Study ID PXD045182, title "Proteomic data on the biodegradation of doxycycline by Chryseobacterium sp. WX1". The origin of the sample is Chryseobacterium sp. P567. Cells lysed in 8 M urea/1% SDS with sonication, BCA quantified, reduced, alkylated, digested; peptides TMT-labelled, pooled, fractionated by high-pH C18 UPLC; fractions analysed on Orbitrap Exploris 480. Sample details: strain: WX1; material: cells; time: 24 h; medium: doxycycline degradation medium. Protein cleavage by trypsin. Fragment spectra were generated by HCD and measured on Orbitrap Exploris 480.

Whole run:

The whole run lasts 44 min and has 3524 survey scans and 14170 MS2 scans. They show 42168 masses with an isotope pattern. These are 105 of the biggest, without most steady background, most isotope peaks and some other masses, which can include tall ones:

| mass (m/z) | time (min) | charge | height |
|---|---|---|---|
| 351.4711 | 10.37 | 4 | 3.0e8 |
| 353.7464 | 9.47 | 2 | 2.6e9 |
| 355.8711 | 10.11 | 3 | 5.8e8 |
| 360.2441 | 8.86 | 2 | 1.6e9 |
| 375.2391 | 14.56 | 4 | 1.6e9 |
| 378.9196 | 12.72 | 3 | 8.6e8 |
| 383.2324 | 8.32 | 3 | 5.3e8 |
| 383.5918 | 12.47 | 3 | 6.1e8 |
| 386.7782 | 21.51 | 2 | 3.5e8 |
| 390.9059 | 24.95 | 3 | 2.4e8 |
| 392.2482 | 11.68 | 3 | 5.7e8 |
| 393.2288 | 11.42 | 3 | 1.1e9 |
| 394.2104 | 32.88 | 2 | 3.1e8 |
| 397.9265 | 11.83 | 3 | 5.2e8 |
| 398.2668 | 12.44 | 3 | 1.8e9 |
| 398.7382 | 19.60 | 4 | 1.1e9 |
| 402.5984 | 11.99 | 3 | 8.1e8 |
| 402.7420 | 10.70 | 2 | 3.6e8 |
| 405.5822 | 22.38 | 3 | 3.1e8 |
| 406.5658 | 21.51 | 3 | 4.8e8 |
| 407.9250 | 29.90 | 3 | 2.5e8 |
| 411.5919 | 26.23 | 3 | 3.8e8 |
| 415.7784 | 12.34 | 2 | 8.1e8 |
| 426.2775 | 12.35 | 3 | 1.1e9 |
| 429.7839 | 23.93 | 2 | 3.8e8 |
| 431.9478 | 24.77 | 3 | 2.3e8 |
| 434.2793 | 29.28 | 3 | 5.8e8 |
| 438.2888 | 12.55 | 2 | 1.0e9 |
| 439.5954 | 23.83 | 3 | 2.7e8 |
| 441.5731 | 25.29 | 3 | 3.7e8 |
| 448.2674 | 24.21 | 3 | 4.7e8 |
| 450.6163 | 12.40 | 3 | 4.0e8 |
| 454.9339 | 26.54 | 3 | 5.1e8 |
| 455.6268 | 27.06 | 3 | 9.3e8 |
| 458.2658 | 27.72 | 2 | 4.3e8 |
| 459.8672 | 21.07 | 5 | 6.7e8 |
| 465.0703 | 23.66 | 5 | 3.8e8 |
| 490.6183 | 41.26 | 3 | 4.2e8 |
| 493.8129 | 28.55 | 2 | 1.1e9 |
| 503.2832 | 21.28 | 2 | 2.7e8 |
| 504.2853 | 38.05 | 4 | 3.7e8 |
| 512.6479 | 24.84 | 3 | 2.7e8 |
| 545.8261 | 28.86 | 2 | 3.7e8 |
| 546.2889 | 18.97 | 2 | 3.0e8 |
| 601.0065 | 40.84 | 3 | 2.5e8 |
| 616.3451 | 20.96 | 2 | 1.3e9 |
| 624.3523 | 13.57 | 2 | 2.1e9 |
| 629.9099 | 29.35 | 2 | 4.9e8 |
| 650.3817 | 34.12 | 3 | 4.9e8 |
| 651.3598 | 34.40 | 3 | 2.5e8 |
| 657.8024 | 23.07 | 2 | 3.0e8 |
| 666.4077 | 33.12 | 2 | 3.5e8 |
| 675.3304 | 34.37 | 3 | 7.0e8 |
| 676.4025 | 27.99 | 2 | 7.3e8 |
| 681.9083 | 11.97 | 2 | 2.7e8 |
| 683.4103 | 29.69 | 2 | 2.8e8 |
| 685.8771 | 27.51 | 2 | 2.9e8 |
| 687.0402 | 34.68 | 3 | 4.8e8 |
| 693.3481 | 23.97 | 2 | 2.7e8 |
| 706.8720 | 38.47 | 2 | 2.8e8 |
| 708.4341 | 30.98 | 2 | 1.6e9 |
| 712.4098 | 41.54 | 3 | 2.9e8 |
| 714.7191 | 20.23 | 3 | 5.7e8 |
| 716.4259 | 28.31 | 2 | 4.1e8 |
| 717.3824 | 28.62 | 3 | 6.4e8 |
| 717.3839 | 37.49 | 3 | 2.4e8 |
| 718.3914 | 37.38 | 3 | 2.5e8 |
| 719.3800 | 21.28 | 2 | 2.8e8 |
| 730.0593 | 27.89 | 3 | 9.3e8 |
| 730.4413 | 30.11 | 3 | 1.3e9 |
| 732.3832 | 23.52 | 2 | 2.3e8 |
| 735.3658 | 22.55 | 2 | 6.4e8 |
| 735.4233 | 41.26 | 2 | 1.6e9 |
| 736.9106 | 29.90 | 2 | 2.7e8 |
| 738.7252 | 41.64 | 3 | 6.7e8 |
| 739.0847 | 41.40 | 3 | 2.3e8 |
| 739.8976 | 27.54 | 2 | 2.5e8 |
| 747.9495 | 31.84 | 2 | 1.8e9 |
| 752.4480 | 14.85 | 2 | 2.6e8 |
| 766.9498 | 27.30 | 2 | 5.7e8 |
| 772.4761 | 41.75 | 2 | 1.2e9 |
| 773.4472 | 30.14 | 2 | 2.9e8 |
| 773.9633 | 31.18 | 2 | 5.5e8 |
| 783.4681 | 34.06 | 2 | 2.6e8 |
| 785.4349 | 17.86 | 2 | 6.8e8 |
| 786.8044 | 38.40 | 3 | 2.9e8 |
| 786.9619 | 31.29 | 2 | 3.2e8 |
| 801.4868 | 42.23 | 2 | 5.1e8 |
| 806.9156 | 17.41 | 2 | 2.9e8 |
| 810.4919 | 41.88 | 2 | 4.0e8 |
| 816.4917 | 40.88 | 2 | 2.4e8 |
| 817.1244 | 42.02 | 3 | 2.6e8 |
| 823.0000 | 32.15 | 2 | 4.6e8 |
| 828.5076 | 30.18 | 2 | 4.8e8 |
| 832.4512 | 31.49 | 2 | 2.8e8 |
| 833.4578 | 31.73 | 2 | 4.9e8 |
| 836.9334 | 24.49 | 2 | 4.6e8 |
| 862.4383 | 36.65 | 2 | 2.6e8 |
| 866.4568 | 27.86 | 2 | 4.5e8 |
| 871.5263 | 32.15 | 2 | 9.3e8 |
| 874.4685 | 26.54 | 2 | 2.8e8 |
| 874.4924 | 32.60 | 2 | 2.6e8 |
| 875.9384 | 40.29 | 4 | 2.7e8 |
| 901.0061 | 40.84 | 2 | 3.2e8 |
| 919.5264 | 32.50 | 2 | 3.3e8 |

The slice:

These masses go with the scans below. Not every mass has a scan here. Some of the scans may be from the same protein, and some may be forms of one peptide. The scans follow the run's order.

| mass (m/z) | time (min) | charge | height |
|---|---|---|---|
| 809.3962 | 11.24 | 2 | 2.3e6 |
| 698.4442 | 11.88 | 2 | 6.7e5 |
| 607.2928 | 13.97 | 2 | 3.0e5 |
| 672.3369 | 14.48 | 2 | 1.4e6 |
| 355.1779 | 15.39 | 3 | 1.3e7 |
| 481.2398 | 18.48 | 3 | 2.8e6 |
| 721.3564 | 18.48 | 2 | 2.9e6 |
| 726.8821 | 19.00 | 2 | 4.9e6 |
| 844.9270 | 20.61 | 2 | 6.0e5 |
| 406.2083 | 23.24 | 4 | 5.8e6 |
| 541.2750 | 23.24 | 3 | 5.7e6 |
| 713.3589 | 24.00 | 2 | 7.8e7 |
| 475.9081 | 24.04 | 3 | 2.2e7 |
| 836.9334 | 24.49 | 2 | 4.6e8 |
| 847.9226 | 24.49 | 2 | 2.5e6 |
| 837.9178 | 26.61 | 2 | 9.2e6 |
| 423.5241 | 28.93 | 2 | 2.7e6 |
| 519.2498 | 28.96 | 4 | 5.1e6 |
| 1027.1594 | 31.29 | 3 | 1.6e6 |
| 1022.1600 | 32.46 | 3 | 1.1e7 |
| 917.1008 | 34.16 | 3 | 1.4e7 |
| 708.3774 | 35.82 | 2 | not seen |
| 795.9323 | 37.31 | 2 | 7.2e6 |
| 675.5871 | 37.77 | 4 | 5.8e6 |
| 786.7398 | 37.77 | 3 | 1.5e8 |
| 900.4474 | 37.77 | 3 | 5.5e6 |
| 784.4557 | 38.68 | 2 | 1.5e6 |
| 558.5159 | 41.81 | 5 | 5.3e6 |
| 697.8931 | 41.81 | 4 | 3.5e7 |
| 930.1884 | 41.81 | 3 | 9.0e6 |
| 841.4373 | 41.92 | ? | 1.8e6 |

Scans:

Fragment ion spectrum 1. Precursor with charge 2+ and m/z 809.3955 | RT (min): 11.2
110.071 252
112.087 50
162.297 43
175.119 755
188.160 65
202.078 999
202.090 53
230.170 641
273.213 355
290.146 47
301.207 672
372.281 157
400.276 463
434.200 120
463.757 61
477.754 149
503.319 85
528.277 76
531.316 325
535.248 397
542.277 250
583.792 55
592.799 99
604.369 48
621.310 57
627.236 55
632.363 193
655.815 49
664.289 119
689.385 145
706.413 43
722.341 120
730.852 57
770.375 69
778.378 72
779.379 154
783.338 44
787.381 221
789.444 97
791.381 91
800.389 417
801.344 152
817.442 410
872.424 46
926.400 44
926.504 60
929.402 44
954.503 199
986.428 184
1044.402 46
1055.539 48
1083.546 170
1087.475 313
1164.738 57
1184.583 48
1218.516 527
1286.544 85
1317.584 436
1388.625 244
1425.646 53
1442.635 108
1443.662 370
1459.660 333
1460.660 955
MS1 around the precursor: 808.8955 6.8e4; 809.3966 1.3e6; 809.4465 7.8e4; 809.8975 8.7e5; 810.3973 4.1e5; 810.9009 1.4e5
Fragment annotation:
* 175.119 = y(1) +R
* 290.146 = y(2) +D
* 434.200 = y(4) +GS
* 535.248 = y(5) +T
* 664.289 = y(6) +E
* 801.344 = y(7) +H
* 929.402 = y(8) +Q
* 986.428 = y(9) +G
* 1087.475 = y(10) +T
* 1218.516 = y(11) +M
* 1317.584 = y(12) +V
* 301.207 = b(1) +[TMT6plex]-A
* 400.276 = b(2) +V
* 531.316 = b(3) +M
* 632.363 = b(4) +T
* 689.385 = b(5) +G
* 817.442 = b(6) +Q
* 954.503 = b(7) +H
* 477.754 = b(7)^2
* 1083.546 = b(8) +E
* 542.277 = b(8)^2
* 1184.583 = b(9) +T
* 592.799 = b(9)^2
* 621.310 = b(10)^2 +G
* 1443.662 = b(12) +SD
* 722.341 = b(12)^2
* 783.338 = y(7)-H2O
* 583.792 = b(9)-H2O^2
* 655.815 = b(11)-H2O^2
* 273.213 = a(1)
* 372.281 = a(2)
* 503.319 = a(3)
* 604.369 = a(4)
* 789.444 = a(6)
* 926.504 = a(7)
* 800.389 = parent-H2O^2
* 110.071 = immonium H
* 112.087 = immonium R-NH3
* 230.170 = intact tag
Peptide: [TMT6plex]-AVMTGQHETGSDR [0.99]

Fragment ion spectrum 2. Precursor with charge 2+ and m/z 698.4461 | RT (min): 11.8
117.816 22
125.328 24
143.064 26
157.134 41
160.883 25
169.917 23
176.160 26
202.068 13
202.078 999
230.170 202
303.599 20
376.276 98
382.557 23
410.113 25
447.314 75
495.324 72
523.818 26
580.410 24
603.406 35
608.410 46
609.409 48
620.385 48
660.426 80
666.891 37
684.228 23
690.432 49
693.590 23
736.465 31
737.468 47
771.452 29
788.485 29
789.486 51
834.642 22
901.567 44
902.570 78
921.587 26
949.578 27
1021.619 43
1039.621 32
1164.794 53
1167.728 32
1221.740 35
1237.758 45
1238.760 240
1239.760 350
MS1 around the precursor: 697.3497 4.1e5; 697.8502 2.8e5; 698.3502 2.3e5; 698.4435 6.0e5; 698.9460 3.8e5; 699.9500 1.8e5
Fragment annotation:
* 376.276 = y(1) +K[TMT6plex]
* 447.314 = y(2) +A
* 603.406 = y(4) +GV
* 660.426 = y(5) +G
* 788.485 = y(6) +Q
* 901.567 = y(7) +L
* 495.324 = b(2) +K[TMT6plex]H
* 608.410 = b(3) +L
* 736.465 = b(4) +Q
* 949.578 = b(7) +GGV
* 771.452 = y(6)-NH3
* 580.410 = a(3)
* 921.587 = a(7)
* 230.170 = intact tag
Peptide: K[TMT6plex]HLQGGVAK[TMT6plex] [0.80]; [TMT6plex]-KHLQGGVAK[TMT6plex] [0.10]
The peaks do not settle the modification site.

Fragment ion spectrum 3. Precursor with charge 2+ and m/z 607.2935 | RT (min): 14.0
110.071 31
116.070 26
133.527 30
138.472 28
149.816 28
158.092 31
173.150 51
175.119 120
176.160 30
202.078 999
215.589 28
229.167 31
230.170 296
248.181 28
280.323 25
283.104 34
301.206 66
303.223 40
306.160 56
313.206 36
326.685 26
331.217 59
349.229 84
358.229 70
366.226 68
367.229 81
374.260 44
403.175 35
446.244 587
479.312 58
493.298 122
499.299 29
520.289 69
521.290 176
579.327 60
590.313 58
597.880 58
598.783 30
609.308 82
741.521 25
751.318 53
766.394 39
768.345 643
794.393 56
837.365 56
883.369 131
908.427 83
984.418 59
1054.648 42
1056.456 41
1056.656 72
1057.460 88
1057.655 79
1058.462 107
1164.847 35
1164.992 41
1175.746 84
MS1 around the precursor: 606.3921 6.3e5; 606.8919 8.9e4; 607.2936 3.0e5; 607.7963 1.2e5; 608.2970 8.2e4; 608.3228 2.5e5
Fragment annotation:
* 175.119 = y(1) +R
* 306.160 = y(2) +M
* 768.345 = y(6)
* 883.369 = y(7) +N[Deamidated]
* 331.217 = b(1) +[TMT6plex]-T
* 446.244 = b(2) +N[Deamidated]
* 609.308 = b(3) +Y
* 794.393 = b(5) +GQ
* 908.427 = b(6) +N
* 158.092 = y(1)-NH3
* 403.175 = y(3)-NH3
* 751.318 = y(6)-NH3
* 303.223 = a(1)
* 766.394 = a(5)
* 598.783 = parent-NH3^2
* 230.170 = intact tag
Peptide: [TMT6plex]-TN[Deamidated]YGQNMR [0.99]

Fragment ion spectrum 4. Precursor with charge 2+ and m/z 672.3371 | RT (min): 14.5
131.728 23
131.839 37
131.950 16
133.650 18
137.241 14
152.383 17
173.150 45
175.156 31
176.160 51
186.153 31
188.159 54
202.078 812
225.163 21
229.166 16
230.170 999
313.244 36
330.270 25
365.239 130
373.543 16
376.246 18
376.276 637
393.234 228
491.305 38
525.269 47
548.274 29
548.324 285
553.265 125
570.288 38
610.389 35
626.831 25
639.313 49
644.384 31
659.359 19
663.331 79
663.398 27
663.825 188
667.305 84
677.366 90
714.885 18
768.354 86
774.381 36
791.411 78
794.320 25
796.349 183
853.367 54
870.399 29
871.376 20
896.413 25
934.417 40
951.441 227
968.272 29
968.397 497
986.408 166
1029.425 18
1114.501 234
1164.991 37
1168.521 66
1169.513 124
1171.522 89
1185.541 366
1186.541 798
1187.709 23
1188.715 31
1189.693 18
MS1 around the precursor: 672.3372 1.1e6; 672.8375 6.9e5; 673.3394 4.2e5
Fragment annotation:
* 376.276 = y(1) +K[TMT6plex]
* 491.305 = y(2) +D
* 548.324 = y(3) +G
* 677.366 = y(4) +E
* 791.411 = y(5) +N
* 951.441 = y(6) +C[Carbamidomethyl]
* 393.234 = b(1) +[TMT6plex]-Y
* 553.265 = b(2) +C[Carbamidomethyl]
* 667.305 = b(3) +N
* 796.349 = b(4) +E
* 853.367 = b(5) +G
* 968.397 = b(6) +D
* 659.359 = y(4)-H2O
* 774.381 = y(5)-NH3
* 934.417 = y(6)-NH3
* 365.239 = a(1)
* 525.269 = a(2)
* 639.313 = a(3)
* 768.354 = a(4)
* 663.331 = parent-H2O^2
* 663.825 = parent-NH3^2
* 230.170 = intact tag
Peptide: [TMT6plex]-YC[Carbamidomethyl]NEGDK[TMT6plex] [0.99]

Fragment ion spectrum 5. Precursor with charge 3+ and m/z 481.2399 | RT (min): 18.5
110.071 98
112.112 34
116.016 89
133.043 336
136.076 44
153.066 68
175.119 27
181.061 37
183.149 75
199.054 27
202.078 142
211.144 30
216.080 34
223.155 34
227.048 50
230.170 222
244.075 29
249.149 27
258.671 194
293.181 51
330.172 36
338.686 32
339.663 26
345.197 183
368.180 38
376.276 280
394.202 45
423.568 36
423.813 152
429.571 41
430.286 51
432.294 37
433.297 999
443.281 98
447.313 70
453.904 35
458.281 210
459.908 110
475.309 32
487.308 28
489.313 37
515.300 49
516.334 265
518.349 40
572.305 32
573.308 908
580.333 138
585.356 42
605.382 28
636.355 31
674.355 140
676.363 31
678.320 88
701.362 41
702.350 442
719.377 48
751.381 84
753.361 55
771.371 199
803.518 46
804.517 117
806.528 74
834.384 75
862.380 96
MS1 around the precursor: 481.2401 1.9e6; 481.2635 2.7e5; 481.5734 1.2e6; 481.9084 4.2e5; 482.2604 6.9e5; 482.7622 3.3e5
Fragment annotation:
* 376.276 = y(1) +K[TMT6plex]
* 433.297 = y(2) +G
* 580.333 = y(3) +M[Oxidation]
* 345.197 = b(1) +[TMT6plex]-D
* 458.281 = b(2) +L
* 573.308 = b(3) +D
* 702.350 = b(4) +E
* 862.380 = b(5) +C[Carbamidomethyl]
* 516.334 = y(3)-CH4SO
* 676.363 = y(4)-CH4SO
* 430.286 = a(2)
* 674.355 = a(4)
* 834.384 = a(5)
* 459.908 = parent-CH4SO^3
* 133.043 = immonium C(cam)
* 230.170 = intact tag
Peptide: [TMT6plex]-DLDEC[Carbamidomethyl]M[Oxidation]GK[TMT6plex] [0.99]

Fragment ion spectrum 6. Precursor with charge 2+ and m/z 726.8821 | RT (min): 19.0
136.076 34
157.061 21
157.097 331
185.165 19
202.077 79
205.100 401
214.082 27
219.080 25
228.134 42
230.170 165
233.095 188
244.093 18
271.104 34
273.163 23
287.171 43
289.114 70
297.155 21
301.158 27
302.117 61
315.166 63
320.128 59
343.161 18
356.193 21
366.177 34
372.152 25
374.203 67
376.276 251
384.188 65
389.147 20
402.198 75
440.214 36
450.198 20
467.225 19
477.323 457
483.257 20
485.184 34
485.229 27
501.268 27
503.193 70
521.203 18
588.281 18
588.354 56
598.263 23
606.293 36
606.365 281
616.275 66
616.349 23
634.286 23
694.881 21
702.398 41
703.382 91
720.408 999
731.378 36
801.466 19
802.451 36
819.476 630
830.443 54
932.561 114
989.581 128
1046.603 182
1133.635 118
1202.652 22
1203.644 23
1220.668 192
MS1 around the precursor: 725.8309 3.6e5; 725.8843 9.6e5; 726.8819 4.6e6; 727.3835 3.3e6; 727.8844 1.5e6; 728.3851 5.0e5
Fragment annotation:
* 376.276 = y(1) +K[TMT6plex]
* 477.323 = y(2) +T
* 606.365 = y(3) +E
* 720.408 = y(4) +N
* 819.476 = y(5) +V
* 932.561 = y(6) +L
* 989.581 = y(7) +G
* 1046.603 = y(8) +G
* 1133.635 = y(9) +S
* 1220.668 = y(10) +S
* 233.095 = b(2) +TM
* 320.128 = b(3) +S
* 521.203 = b(6) +SGG
* 634.286 = b(7) +L
* 588.354 = y(3)-H2O
* 702.398 = y(4)-H2O
* 703.382 = y(4)-NH3
* 801.466 = y(5)-H2O
* 802.451 = y(5)-NH3
* 1202.652 = y(10)-H2O
* 1203.644 = y(10)-NH3
* 302.117 = b(3)-H2O
* 389.147 = b(4)-H2O
* 503.193 = b(6)-H2O
* 616.275 = b(7)-H2O
* 205.100 = a(2)
* 606.293 = a(7)
* 219.080 = internal MS
* 228.134 = internal GGL
* 244.093 = internal NE
* 289.114 = internal SSGG
* 315.166 = internal SGGL
* 343.161 = internal VNE
* 230.170 = intact tag
Peptide: TMSSGGLVNETK[TMT6plex] [0.99]

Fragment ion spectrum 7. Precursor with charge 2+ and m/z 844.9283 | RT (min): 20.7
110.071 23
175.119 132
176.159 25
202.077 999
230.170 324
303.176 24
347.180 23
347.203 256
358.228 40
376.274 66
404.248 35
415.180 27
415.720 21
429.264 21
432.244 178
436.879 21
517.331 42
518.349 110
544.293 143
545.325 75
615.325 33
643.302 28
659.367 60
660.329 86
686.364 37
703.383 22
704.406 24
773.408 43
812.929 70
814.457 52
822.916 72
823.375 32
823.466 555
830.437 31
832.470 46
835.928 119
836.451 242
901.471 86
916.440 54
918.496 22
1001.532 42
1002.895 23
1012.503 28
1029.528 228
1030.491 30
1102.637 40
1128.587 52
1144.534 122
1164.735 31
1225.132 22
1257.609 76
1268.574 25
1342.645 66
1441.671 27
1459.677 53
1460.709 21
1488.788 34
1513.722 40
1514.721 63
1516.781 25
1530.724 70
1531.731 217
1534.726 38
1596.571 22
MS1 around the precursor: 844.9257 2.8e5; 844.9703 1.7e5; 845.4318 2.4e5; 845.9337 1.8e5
Fragment annotation:
* 175.119 = y(1) +R
* 347.203 = y(3) +TA
* 660.329 = y(6) +PTD
* 916.440 = y(9) +GAQ
* 1030.491 = y(10) +N
* 1144.534 = y(11) +N
* 1257.609 = y(12) +L
* 432.244 = b(1) +[TMT6plex]-W[Oxidation]
* 545.325 = b(2) +L
* 659.367 = b(3) +N
* 773.408 = b(4) +N
* 830.437 = b(5) +G
* 901.471 = b(6) +A
* 1029.528 = b(7) +Q
* 1342.645 = b(10) +PTD
* 1514.721 = b(12) +TA
* 643.302 = y(6)-NH3
* 1012.503 = b(7)-NH3
* 404.248 = a(1)
* 517.331 = a(2)
* 1001.532 = a(7)
* 835.928 = parent-H2O^2
* 415.180 = internal PTDT
* 230.170 = intact tag
Peptide: [TMT6plex]-W[Oxidation]LNNGAQPTDTAR [0.90]

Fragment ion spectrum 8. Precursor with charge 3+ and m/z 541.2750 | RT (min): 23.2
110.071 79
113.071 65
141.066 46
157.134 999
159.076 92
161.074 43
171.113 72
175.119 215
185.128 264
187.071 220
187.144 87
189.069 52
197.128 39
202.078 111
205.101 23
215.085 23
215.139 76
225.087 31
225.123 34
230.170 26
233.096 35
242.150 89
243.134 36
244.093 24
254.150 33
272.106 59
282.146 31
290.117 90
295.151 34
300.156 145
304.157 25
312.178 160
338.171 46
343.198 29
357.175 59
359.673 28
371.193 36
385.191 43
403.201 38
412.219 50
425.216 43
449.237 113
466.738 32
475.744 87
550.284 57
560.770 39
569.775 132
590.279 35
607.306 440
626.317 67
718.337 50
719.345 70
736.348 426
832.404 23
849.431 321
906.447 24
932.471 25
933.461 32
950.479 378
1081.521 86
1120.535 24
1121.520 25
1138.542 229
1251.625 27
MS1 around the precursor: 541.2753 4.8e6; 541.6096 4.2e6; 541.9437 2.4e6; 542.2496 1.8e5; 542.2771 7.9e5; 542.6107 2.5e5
Fragment annotation:
* 175.119 = y(1) +R
* 312.178 = y(2) +H
* 449.237 = y(3) +H
* 225.123 = y(3)^2
* 550.284 = y(4) +T
* 607.306 = y(5) +G
* 304.157 = y(5)^2
* 736.348 = y(6) +E
* 849.431 = y(7) +L
* 425.216 = y(7)^2
* 950.479 = y(8) +T
* 475.744 = y(8)^2
* 1081.521 = y(9) +M
* 1138.542 = y(10) +G
* 569.775 = y(10)^2
* 1251.625 = y(11) +L
* 626.317 = y(11)^2
* 719.345 = y(13)^2 +GE
* 185.128 = b(2) +AL
* 242.150 = b(3) +G
* 371.193 = b(4) +E
* 295.151 = y(2)-NH3
* 590.279 = y(5)-NH3
* 718.337 = y(6)-H2O
* 359.673 = y(6)-H2O^2
* 832.404 = y(7)-NH3
* 932.471 = y(8)-H2O
* 933.461 = y(8)-NH3
* 466.738 = y(8)-H2O^2
* 1120.535 = y(10)-H2O
* 1121.520 = y(10)-NH3
* 560.770 = y(10)-H2O^2
* 157.134 = a(2)
* 343.198 = a(4)
* 141.066 = internal GT-H2O
* 159.076 = internal GT
* 161.074 = internal GM-CO
* 171.113 = internal LG
* 187.071 = internal GE
* 187.144 = internal TL-CO
* 189.069 = internal GM
* 197.128 = internal TL-H2O
* 205.101 = internal MT-CO
* 215.085 = internal MT-H2O
* 215.139 = internal TL
* 233.096 = internal MT
* 243.134 = internal EL
* 272.106 = internal GMT-H2O
* 282.146 = internal LGE-H2O
* 290.117 = internal GMT
* 300.156 = internal LGE
* 357.175 = internal GELG
* 403.201 = internal LGMT
* 110.071 = immonium H
Peptide: ALGELGMTLEGTHHR [0.99]

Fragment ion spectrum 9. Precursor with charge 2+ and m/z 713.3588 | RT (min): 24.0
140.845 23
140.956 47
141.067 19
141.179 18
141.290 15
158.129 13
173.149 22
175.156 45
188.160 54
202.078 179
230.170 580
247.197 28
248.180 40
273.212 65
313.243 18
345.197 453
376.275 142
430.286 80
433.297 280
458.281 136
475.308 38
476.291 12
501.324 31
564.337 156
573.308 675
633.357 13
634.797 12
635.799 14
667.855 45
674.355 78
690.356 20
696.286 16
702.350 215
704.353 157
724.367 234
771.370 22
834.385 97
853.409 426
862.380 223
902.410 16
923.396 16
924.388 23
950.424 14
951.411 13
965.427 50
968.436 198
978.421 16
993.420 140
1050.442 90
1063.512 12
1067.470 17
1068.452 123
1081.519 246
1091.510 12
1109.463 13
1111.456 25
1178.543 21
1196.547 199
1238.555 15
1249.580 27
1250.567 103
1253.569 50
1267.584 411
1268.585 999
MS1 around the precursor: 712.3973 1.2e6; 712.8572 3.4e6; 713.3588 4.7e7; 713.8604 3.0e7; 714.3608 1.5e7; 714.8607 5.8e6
Compared with scan 5, the neutral mass is about 15.99 Da lighter. The peaks in common include scan 5's b(1), b(2), b(3), b(4), b(5), y(1) and y(2). Moved by the same mass: scan 5's y(3) to 564.337.
Fragment annotation:
* 376.275 = y(1) +K[TMT6plex]
* 433.297 = y(2) +G
* 564.337 = y(3) +M
* 724.367 = y(4) +C[Carbamidomethyl]
* 853.409 = y(5) +E
* 968.436 = y(6) +D
* 1081.519 = y(7) +L
* 345.197 = b(1) +[TMT6plex]-D
* 458.281 = b(2) +L
* 573.308 = b(3) +D
* 702.350 = b(4) +E
* 862.380 = b(5) +C[Carbamidomethyl]
* 993.420 = b(6) +M
* 1050.442 = b(7) +G
* 950.424 = y(6)-H2O
* 951.411 = y(6)-NH3
* 1063.512 = y(7)-H2O
* 430.286 = a(2)
* 674.355 = a(4)
* 834.385 = a(5)
* 965.427 = a(6)
* 704.353 = parent-H2O^2
* 230.170 = intact tag
Peptide: [TMT6plex]-DLDEC[Carbamidomethyl]MGK[TMT6plex] [0.99]

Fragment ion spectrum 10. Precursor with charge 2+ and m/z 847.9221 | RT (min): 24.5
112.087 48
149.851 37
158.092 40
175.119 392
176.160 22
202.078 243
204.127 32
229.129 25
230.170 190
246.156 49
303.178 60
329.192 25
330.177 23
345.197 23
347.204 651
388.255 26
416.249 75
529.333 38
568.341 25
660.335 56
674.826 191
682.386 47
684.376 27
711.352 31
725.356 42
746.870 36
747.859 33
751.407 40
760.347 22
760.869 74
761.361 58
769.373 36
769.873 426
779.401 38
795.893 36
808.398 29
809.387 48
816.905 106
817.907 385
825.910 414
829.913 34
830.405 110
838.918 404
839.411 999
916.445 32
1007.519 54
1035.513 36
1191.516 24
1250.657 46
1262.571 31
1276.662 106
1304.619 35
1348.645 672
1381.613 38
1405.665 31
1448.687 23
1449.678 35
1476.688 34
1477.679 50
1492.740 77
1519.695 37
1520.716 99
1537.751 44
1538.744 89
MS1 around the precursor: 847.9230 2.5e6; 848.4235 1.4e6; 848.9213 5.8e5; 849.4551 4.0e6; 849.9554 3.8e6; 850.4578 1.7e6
Fragment annotation: -
Peptide: no confident match

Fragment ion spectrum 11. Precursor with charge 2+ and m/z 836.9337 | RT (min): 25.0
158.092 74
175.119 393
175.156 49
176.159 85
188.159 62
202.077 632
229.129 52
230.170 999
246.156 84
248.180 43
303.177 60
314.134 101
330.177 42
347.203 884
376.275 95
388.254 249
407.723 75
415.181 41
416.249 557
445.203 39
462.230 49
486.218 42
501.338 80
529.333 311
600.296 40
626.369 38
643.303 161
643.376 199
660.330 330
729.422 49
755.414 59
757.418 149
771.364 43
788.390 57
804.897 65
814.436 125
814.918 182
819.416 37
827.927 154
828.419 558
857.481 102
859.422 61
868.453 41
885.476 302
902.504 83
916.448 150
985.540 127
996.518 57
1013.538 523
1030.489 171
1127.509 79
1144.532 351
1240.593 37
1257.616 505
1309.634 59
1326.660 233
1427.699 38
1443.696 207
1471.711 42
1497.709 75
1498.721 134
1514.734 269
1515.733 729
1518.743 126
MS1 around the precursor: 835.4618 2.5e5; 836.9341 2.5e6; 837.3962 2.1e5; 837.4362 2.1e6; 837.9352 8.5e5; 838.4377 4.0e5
Relative to scan 7, this peptide measures about 15.99 Da lighter. Recurring here: that scan's y(1), y(3), y(6), y(9), y(10), y(11) and y(12). Shifted by that mass: scan 7's b(1) to 416.249, b(2) to 529.333, b(3) to 643.376, b(4) to 757.418, b(5) to 814.436.
Fragment annotation:
* 175.119 = y(1) +R
* 246.156 = y(2) +A
* 347.203 = y(3) +T
* 462.230 = y(4) +D
* 660.330 = y(6) +PT
* 788.390 = y(7) +Q
* 859.422 = y(8) +A
* 916.448 = y(9) +G
* 1030.489 = y(10) +N
* 1144.532 = y(11) +N
* 1257.616 = y(12) +L
* 416.249 = b(1) +[TMT6plex]-W
* 529.333 = b(2) +L
* 643.376 = b(3) +N
* 757.418 = b(4) +N
* 814.436 = b(5) +G
* 885.476 = b(6) +A
* 1013.538 = b(7) +Q
* 1326.660 = b(10) +PTD
* 1427.699 = b(11) +T
* 158.092 = y(1)-NH3
* 229.129 = y(2)-NH3
* 330.177 = y(3)-NH3
* 445.203 = y(4)-NH3
* 643.303 = y(6)-NH3
* 771.364 = y(7)-NH3
* 1127.509 = y(11)-NH3
* 1240.593 = y(12)-NH3
* 868.453 = b(6)-NH3
* 1309.634 = b(10)-NH3
* 388.254 = a(1)
* 501.338 = a(2)
* 729.422 = a(4)
* 857.481 = a(6)
* 985.540 = a(7)
* 827.927 = parent-H2O^2
* 828.419 = parent-NH3^2
* 314.134 = internal PTD
* 415.181 = internal PTDT
* 486.218 = internal PTDTA
* 230.170 = intact tag
Peptide: [TMT6plex]-WLNNGAQPTDTAR [0.99]

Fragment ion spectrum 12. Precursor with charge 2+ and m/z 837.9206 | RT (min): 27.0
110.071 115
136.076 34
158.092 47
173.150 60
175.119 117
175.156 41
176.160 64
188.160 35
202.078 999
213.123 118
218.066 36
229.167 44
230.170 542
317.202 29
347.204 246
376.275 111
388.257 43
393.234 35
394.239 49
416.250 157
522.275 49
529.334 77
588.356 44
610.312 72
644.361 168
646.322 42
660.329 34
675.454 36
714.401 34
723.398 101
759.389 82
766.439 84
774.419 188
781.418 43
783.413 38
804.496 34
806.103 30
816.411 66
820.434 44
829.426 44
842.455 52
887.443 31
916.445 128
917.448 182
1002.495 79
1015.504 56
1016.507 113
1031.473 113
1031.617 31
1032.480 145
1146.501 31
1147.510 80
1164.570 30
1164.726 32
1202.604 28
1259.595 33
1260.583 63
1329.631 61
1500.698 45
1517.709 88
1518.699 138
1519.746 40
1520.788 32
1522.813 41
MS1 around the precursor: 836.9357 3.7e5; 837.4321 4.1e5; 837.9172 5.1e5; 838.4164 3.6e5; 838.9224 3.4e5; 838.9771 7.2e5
Against scan 11, this peptide measures about 1.97 Da heavier. Recurring here: that scan's b(1), b(2), y(1), y(3), y(6) and y(9). Shifted by that mass: that scan's b(4) to 759.389, b(5) to 816.411, b(6) to 887.443, b(7) to 1015.504, y(11) to 1146.501.
Fragment annotation:
* 175.119 = y(1) +R
* 347.204 = y(3) +TA
* 660.329 = y(6) +PTD
* 916.445 = y(9) +GAQ
* 1031.473 = y(10) +N[Deamidated]
* 1146.501 = y(11) +N[Deamidated]
* 1259.595 = y(12) +L
* 416.250 = b(1) +[TMT6plex]-W
* 529.334 = b(2) +L
* 644.361 = b(3) +N[Deamidated]
* 759.389 = b(4) +N[Deamidated]
* 816.411 = b(5) +G
* 887.443 = b(6) +A
* 1015.504 = b(7) +Q
* 1500.698 = b(12)
* 158.092 = y(1)-NH3
* 388.257 = a(1)
* 230.170 = intact tag
* 1032.480 = y(10) isotope
Peptide: [TMT6plex]-WLN[Deamidated]N[Deamidated]GAQPTDTAR [0.99]

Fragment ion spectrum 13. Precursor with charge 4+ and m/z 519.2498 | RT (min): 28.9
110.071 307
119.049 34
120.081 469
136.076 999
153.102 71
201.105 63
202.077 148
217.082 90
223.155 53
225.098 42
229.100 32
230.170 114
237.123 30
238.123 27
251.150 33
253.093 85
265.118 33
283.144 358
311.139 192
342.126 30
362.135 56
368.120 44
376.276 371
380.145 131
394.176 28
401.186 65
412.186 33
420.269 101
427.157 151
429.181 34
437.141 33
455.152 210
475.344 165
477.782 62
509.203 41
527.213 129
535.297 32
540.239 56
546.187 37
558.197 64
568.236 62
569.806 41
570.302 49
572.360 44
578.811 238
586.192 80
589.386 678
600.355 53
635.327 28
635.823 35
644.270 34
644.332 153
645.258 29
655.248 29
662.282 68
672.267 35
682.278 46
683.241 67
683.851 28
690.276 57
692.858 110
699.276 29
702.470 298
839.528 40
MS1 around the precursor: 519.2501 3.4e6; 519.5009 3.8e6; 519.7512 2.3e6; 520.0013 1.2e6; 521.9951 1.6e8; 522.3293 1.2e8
Fragment annotation:
* 376.276 = y(1) +K[TMT6plex]
* 475.344 = y(2) +V
* 589.386 = y(3) +N
* 702.470 = y(4) +I
* 839.528 = y(5) +H
* 420.269 = y(5)^2
* 477.782 = y(6)^2 +D
* 535.297 = y(7)^2 +D
* 578.811 = y(8)^2 +S
* 644.332 = y(9)^2 +M
* 692.858 = y(10)^2 +P
* 311.139 = b(2) +FY
* 412.186 = b(3) +T
* 527.213 = b(4) +D
* 690.276 = b(5) +Y
* 572.360 = y(3)-NH3
* 569.806 = y(8)-H2O^2
* 570.302 = y(8)-NH3^2
* 635.327 = y(9)-H2O^2
* 635.823 = y(9)-NH3^2
* 683.851 = y(10)-H2O^2
* 394.176 = b(3)-H2O
* 509.203 = b(4)-H2O
* 672.267 = b(5)-H2O
* 283.144 = a(2)
* 662.282 = a(5)
* 201.105 = internal PM-CO
* 217.082 = internal TD
* 223.155 = internal HI-CO
* 225.098 = internal DH-CO
* 229.100 = internal PM
* 237.123 = internal YT-CO
* 251.150 = internal HI
* 253.093 = internal DH
* 265.118 = internal YT
* 362.135 = internal YTD-H2O
* 368.120 = internal DDH
* 380.145 = internal YTD
* 455.152 = internal SDDH
* 546.187 = internal PMSDD
* 683.241 = internal PMSDDH
* 110.071 = immonium H
* 120.081 = immonium F
* 136.076 = immonium Y
* 230.170 = intact tag
Peptide: FYTDYPMSDDHINVK[TMT6plex] [0.99]

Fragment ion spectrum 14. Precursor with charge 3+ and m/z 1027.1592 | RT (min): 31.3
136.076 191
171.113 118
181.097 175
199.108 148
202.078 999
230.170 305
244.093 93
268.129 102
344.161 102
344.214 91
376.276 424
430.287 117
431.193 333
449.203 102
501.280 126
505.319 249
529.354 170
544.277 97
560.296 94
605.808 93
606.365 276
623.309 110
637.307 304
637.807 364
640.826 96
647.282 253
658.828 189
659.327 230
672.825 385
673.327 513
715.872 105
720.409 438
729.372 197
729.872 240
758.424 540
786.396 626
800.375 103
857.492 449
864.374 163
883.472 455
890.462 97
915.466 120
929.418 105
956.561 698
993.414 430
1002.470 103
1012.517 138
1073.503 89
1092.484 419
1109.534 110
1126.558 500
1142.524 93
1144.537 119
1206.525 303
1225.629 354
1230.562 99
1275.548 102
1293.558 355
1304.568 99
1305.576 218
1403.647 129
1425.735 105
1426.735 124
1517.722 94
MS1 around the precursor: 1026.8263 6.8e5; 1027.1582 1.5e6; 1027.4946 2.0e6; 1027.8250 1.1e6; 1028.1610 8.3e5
Fragment annotation:
* 376.276 = y(1) +K[TMT6plex]
* 505.319 = y(2) +E
* 606.365 = y(3) +T
* 720.409 = y(4) +N
* 883.472 = y(5) +Y
* 1012.517 = y(6) +E
* 1126.558 = y(7) +N
* 1225.629 = y(8) +V
* 1425.735 = y(10) +SI
* 344.214 = b(1) +[TMT6plex]-N
* 864.374 = b(6)
* 993.414 = b(7) +E
* 1092.484 = b(8) +V
* 1206.525 = b(9) +N
* 1293.558 = b(10) +S
* 1109.534 = y(7)-NH3
* 786.396 = y(11)-NH3^2
* 800.375 = b(6)-CH4SO
* 929.418 = b(7)-CH4SO
* 1142.524 = b(9)-CH4SO
* 1275.548 = b(10)-H2O
* 449.203 = internal SPTY
* 136.076 = immonium Y
* 230.170 = intact tag
* 1426.735 = y(10) isotope
Peptide: [TMT6plex]-NM[Oxidation]GSNDEVNSPTYSIVNEYNTEK[TMT6plex] [0.99]

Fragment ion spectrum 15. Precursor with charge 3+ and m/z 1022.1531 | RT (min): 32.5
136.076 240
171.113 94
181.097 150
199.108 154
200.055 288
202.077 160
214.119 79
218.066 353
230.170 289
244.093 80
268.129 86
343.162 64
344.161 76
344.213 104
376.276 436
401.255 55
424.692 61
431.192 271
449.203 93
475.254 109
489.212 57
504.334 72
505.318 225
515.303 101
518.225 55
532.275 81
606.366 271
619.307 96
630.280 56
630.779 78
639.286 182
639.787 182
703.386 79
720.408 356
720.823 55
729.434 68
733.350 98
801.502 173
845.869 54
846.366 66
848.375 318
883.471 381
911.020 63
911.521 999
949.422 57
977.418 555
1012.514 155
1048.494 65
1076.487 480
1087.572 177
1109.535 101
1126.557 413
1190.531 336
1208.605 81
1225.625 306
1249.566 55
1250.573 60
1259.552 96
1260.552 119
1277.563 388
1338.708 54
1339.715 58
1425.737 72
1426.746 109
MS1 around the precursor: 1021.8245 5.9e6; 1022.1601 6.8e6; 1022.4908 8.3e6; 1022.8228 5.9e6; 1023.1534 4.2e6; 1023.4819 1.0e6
Fragment annotation: -
Peptide: no reliable match

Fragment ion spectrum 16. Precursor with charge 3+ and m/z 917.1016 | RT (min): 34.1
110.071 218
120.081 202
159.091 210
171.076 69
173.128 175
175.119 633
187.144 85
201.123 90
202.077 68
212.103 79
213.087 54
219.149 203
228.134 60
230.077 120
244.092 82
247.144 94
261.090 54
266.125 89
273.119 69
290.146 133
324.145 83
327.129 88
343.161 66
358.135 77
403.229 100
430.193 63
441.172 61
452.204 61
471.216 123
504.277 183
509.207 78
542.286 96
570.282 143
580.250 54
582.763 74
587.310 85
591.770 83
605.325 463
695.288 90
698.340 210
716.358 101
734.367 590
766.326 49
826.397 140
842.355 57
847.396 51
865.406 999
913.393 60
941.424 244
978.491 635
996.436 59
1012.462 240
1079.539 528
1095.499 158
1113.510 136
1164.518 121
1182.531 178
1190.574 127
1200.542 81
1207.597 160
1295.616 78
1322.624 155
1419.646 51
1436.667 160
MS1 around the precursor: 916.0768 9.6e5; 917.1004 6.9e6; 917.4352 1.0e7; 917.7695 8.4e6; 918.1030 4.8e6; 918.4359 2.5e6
Fragment annotation:
* 175.119 = y(1) +R
* 290.146 = y(2) +D
* 403.229 = y(3) +L
* 504.277 = y(4) +T
* 605.325 = y(5) +T
* 734.367 = y(6) +E
* 865.406 = y(7) +M
* 978.491 = y(8) +L
* 1079.539 = y(9) +T
* 1207.597 = y(10) +Q
* 1322.624 = y(11) +D
* 1436.667 = y(12) +N
* 247.144 = b(2) +VF
* 570.282 = b(4) +WH
* 698.340 = b(5) +Q
* 826.397 = b(6) +Q
* 941.424 = b(7) +D
* 471.216 = b(7)^2
* 1012.462 = b(8) +A
* 1113.510 = b(9) +T
* 1200.542 = b(10) +S
* 273.119 = y(2)-NH3
* 587.310 = y(5)-H2O
* 716.358 = y(6)-H2O
* 847.396 = y(7)-H2O
* 1190.574 = y(10)-NH3
* 1419.646 = y(12)-NH3
* 1095.499 = b(9)-H2O
* 1182.531 = b(10)-H2O
* 591.770 = b(10)-H2O^2
* 1295.616 = b(11)-H2O
* 219.149 = a(2)
* 542.286 = a(4)
* 173.128 = internal SL-CO
* 201.123 = internal SL
* 228.134 = internal LN
* 230.077 = internal ND
* 244.092 = internal QD
* 261.090 = internal ME
* 266.125 = internal HQ
* 324.145 = internal WH
* 343.161 = internal LND
* 358.135 = internal NDQ
* 430.193 = internal SLND
* 452.204 = internal WHQ
* 509.207 = internal HQQD
* 110.071 = immonium H
* 120.081 = immonium F
* 159.091 = immonium W
Peptide: VFWHQQDATSLNDQTLMETTLDR [0.99]

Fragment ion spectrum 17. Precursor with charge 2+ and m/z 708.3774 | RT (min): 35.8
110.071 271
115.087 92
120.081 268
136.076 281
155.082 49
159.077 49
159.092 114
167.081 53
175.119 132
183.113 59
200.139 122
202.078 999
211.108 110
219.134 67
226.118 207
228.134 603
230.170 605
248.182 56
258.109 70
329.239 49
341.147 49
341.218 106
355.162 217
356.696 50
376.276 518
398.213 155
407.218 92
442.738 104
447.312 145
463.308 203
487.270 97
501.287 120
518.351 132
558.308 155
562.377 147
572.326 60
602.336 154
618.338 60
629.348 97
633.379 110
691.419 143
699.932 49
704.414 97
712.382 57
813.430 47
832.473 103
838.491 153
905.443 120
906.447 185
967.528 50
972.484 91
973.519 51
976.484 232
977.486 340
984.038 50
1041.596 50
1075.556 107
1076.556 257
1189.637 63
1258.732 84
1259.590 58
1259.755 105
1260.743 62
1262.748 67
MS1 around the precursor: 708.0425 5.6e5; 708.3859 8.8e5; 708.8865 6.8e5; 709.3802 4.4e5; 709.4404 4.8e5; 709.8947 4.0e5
Fragment annotation: -
Peptide: no peptide assigned

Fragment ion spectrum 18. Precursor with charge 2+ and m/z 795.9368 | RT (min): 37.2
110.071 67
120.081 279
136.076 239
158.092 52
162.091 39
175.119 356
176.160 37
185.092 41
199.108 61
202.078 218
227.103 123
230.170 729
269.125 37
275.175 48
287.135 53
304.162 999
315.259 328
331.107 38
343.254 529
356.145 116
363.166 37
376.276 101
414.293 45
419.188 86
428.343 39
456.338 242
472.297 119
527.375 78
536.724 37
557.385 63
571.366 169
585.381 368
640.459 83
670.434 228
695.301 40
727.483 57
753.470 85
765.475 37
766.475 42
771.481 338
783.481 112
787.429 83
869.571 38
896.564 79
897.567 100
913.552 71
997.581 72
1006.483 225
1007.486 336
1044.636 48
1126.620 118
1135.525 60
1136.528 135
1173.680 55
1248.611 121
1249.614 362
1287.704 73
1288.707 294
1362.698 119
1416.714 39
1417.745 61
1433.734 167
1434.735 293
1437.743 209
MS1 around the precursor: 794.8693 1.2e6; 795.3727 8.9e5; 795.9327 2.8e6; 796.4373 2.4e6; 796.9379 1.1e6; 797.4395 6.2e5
Fragment annotation:
* 175.119 = y(1) +R
* 304.162 = y(2) +E
* 419.188 = y(3) +D
* 695.301 = y(5) +FE
* 1006.483 = y(8) +PTI
* 1135.525 = y(9) +E
* 1248.611 = y(10) +I
* 343.254 = b(1) +[TMT6plex]-I
* 456.338 = b(2) +I
* 585.381 = b(3) +E
* 783.481 = b(5) +PT
* 896.564 = b(6) +I
* 1287.704 = b(9) +FED
* 158.092 = y(1)-NH3
* 287.135 = y(2)-NH3
* 765.475 = b(5)-H2O
* 315.259 = a(1)
* 428.343 = a(2)
* 557.385 = a(3)
* 199.108 = internal PT
* 227.103 = internal EP
* 120.081 = immonium F
* 230.170 = intact tag
Peptide: [TMT6plex]-IIEPTIFEDER [0.90]

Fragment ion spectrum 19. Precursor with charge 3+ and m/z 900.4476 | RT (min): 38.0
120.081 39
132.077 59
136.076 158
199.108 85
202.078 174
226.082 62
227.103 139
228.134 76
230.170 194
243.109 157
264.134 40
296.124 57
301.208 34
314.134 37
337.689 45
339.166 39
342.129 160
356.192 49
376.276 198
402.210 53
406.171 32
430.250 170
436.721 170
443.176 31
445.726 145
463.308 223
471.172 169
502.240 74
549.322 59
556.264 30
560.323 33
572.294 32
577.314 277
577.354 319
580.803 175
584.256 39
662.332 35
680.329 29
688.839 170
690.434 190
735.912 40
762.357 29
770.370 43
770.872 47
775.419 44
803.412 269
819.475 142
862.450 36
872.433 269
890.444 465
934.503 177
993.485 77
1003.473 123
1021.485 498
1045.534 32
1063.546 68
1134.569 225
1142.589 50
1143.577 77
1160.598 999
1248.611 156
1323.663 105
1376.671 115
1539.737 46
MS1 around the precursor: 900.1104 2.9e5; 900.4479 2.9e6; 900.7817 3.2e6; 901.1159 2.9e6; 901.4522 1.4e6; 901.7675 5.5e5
Fragment annotation:
* 376.276 = y(1) +K[TMT6plex]
* 463.308 = y(2) +S
* 577.354 = y(3) +N
* 690.434 = y(4) +I
* 819.475 = y(5) +E
* 934.503 = y(6) +D
* 1063.546 = y(7) +E
* 1160.598 = y(8) +P
* 580.803 = y(8)^2
* 1323.663 = y(9) +Y
* 662.332 = y(9)^2
* 301.208 = b(1) +[TMT6plex]-A
* 430.250 = b(2) +E
* 577.314 = b(3) +F
* 803.412 = b(5) +PE
* 890.444 = b(6) +S
* 1021.485 = b(7) +M
* 1134.569 = b(8) +L
* 1248.611 = b(9) +N
* 1376.671 = b(10) +Q
* 1539.737 = b(11) +Y
* 560.323 = y(3)-NH3
* 1045.534 = y(7)-H2O
* 1142.589 = y(8)-H2O
* 1143.577 = y(8)-NH3
* 572.294 = y(8)-NH3^2
* 872.433 = b(6)-H2O
* 1003.473 = b(7)-H2O
* 549.322 = a(3)
* 775.419 = a(5)
* 862.450 = a(6)
* 993.485 = a(7)
* 199.108 = internal PE-CO
* 227.103 = internal PE
* 228.134 = internal LN
* 243.109 = internal NQ
* 296.124 = internal PES-H2O
* 314.134 = internal PES
* 342.129 = internal PED
* 356.192 = internal LNQ
* 406.171 = internal NQY
* 471.172 = internal PEDE
* 584.256 = internal PEDEI
* 120.081 = immonium F
* 136.076 = immonium Y
* 230.170 = intact tag
Peptide: [TMT6plex]-AEFPESMLNQYPEDEINSK[TMT6plex] [0.99]

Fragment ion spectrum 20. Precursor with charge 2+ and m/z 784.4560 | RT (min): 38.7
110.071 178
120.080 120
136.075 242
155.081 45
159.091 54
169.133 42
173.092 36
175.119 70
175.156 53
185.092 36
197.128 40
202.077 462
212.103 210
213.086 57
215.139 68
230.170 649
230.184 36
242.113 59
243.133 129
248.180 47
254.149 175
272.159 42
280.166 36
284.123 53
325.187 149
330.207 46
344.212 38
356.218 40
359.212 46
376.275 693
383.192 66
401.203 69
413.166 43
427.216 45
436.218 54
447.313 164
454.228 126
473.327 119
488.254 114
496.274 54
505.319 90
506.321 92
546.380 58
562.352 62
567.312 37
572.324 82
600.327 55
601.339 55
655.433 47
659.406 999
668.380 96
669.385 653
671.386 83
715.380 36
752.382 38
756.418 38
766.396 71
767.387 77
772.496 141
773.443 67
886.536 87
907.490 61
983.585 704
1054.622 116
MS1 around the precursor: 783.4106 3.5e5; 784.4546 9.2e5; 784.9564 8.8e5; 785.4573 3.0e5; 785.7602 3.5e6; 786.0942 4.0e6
Fragment annotation:
* 376.275 = y(1) +K[TMT6plex]
* 562.352 = y(2) +W
* 659.406 = y(3) +P
* 772.496 = y(4) +L
* 886.536 = y(5) +N
* 983.585 = y(6) +P
* 1054.622 = y(7) +A
* 272.159 = b(3) +GTI
* 401.203 = b(4) +E
* 254.149 = b(3)-H2O
* 383.192 = b(4)-H2O
* 496.274 = b(5)-H2O
* 567.312 = b(6)-H2O
* 325.187 = internal PNL
* 356.218 = internal IEL
* 159.091 = immonium W
* 230.170 = intact tag
Peptide: GTIELAPNLPWK[TMT6plex] [0.99]

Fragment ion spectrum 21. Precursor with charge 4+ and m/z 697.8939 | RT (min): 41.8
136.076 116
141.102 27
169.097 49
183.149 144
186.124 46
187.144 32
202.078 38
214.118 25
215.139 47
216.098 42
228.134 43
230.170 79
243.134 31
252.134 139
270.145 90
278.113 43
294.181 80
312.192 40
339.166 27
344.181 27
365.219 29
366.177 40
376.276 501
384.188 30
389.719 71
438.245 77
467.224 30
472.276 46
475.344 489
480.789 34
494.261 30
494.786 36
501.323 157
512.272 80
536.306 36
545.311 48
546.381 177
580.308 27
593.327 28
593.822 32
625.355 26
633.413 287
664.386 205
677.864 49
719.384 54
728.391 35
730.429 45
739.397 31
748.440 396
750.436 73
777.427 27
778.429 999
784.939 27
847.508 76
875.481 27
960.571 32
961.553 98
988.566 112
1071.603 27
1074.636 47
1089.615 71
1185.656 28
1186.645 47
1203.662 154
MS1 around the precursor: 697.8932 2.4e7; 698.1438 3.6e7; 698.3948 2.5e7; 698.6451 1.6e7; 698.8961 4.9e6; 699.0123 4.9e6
Fragment annotation:
* 376.276 = y(1) +K[TMT6plex]
* 475.344 = y(2) +V
* 546.381 = y(3) +A
* 633.413 = y(4) +S
* 748.440 = y(5) +D
* 847.508 = y(6) +V
* 961.553 = y(7) +N
* 1074.636 = y(8) +L
* 501.323 = b(3) +[TMT6plex]-LGT
* 664.386 = b(4) +Y
* 778.429 = b(5) +N
* 875.481 = b(6) +P
* 988.566 = b(7) +I
* 1089.615 = b(8) +T
* 1203.662 = b(9) +N
* 730.429 = y(5)-H2O
* 472.276 = y(7)-H2O^2
* 784.939 = y(13)-NH3^2
* 1071.603 = b(8)-H2O
* 1185.656 = b(9)-H2O
* 750.436 = a(5)
* 960.571 = a(7)
* 141.102 = internal PA-CO
* 169.097 = internal PA
* 186.124 = internal NV-CO
* 187.144 = internal IT-CO
* 214.118 = internal NV
* 215.139 = internal IT
* 216.098 = internal TN
* 228.134 = internal LN
* 243.134 = internal IE
* 252.134 = internal PAT-H2O
* 270.145 = internal PAT
* 278.113 = internal YN
* 294.181 = internal PIT-H2O
* 312.192 = internal PIT
* 344.181 = internal TIE
* 384.188 = internal TNPA
* 512.272 = internal PATIE
* 625.355 = internal PATIEL
* 136.076 = immonium Y
* 230.170 = intact tag
Peptide: [TMT6plex]-LGTYNPITNPATIELNVDSAVK[TMT6plex] [0.99]

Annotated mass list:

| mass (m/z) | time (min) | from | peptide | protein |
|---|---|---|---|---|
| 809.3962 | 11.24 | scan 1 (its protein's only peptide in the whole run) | [TMT6plex]-AVMTGQHETGSDR | kdsB (rests on one peptide) |
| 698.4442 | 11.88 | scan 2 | K[TMT6plex]HLQGGVAK[TMT6plex] (site uncertain) | rpsP |
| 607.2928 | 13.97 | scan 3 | [TMT6plex]-TN[Deamidated]YGQNMR | TonB-dependent receptor (A0A411DM63) |
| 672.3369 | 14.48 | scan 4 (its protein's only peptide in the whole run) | [TMT6plex]-YC[Carbamidomethyl]NEGDK[TMT6plex] | psd (rests on one peptide) |
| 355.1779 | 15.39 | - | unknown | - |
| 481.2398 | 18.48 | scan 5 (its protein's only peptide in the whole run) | [TMT6plex]-DLDEC[Carbamidomethyl]M[Oxidation]GK[TMT6plex] | Type VI secretion system transmembrane protein TssO (A0A411DN62) (rests on one peptide) |
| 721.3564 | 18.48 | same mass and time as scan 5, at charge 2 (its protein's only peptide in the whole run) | [TMT6plex]-DLDEC[Carbamidomethyl]M[Oxidation]GK[TMT6plex] | Type VI secretion system transmembrane protein TssO (A0A411DN62) (rests on one peptide) |
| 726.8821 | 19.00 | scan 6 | TMSSGGLVNETK[TMT6plex] | TonB-dependent receptor (A0A411DM63) |
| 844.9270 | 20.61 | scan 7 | [TMT6plex]-W[Oxidation]LNNGAQPTDTAR | rpsP |
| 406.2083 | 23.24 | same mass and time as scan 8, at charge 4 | ALGELGMTLEGTHHR | Exonuclease domain-containing protein (A0AAD0Z3X7) |
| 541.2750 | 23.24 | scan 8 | ALGELGMTLEGTHHR | Exonuclease domain-containing protein (A0AAD0Z3X7) |
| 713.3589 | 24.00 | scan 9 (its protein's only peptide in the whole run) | [TMT6plex]-DLDEC[Carbamidomethyl]MGK[TMT6plex] | Type VI secretion system transmembrane protein TssO (A0A411DN62) (rests on one peptide) |
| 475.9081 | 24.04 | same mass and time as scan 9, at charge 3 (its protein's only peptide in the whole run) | [TMT6plex]-DLDEC[Carbamidomethyl]MGK[TMT6plex] | Type VI secretion system transmembrane protein TssO (A0A411DN62) (rests on one peptide) |
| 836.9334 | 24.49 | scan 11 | [TMT6plex]-WLNNGAQPTDTAR | rpsP |
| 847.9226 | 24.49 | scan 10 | unknown | - |
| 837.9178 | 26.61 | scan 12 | [TMT6plex]-WLN[Deamidated]N[Deamidated]GAQPTDTAR | rpsP |
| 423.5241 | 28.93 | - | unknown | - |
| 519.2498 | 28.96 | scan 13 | FYTDYPMSDDHINVK[TMT6plex] | Exonuclease domain-containing protein (A0AAD0Z3X7) |
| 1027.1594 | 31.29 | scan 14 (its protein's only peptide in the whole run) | [TMT6plex]-NM[Oxidation]GSNDEVNSPTYSIVNEYNTEK[TMT6plex] | tsaE (rests on one peptide) |
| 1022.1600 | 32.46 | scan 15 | unknown | - |
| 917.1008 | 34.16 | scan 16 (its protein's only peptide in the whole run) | VFWHQQDATSLNDQTLMETTLDR | Biopolymer transporter ExbD (A0A411DI18) (rests on one peptide) |
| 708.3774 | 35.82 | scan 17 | unknown | - |
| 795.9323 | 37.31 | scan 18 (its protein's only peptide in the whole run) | [TMT6plex]-IIEPTIFEDER | rfbC (rests on one peptide) |
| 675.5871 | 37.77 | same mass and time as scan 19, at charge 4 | [TMT6plex]-AEFPESMLNQYPEDEINSK[TMT6plex] | a variant or close relative of ROK family protein (A0AAD0YXT2) |
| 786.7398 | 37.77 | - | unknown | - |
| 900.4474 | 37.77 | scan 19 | [TMT6plex]-AEFPESMLNQYPEDEINSK[TMT6plex] | a variant or close relative of ROK family protein (A0AAD0YXT2) |
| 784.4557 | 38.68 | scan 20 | GTIELAPNLPWK[TMT6plex] | ROK family protein (A0AAD0YXT2) |
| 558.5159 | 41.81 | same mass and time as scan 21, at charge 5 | [TMT6plex]-LGTYNPITNPATIELNVDSAVK[TMT6plex] | rpsP |
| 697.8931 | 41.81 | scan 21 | [TMT6plex]-LGTYNPITNPATIELNVDSAVK[TMT6plex] | rpsP |
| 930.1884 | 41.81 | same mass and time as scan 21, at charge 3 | [TMT6plex]-LGTYNPITNPATIELNVDSAVK[TMT6plex] | rpsP |
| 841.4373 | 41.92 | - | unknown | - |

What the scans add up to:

- Scans 2, 7, 11, 12 and 21: 3 peptides of Small ribosomal subunit protein bS16 (rpsP, A0A411DJU2, Chryseobacterium indologenes). These scans cover residues 37-71 and 83-91 of its 188 residues.
- Scans 3 and 6: 2 peptides of TonB-dependent receptor (EU348_09340, A0A411DM63, Chryseobacterium indologenes). These scans cover residues 88-95 and 392-403 of its 736 residues.
- Scans 8 and 13: 2 peptides of Exonuclease domain-containing protein (EG352_19355, A0AAD0Z3X7, Chryseobacterium indologenes). These scans cover residues 117-131 and 150-164 of its 183 residues.
- Scans 19 and 20: 2 peptides of ROK family protein (EG352_14400, A0AAD0YXT2, Chryseobacterium indologenes) or of its close relatives.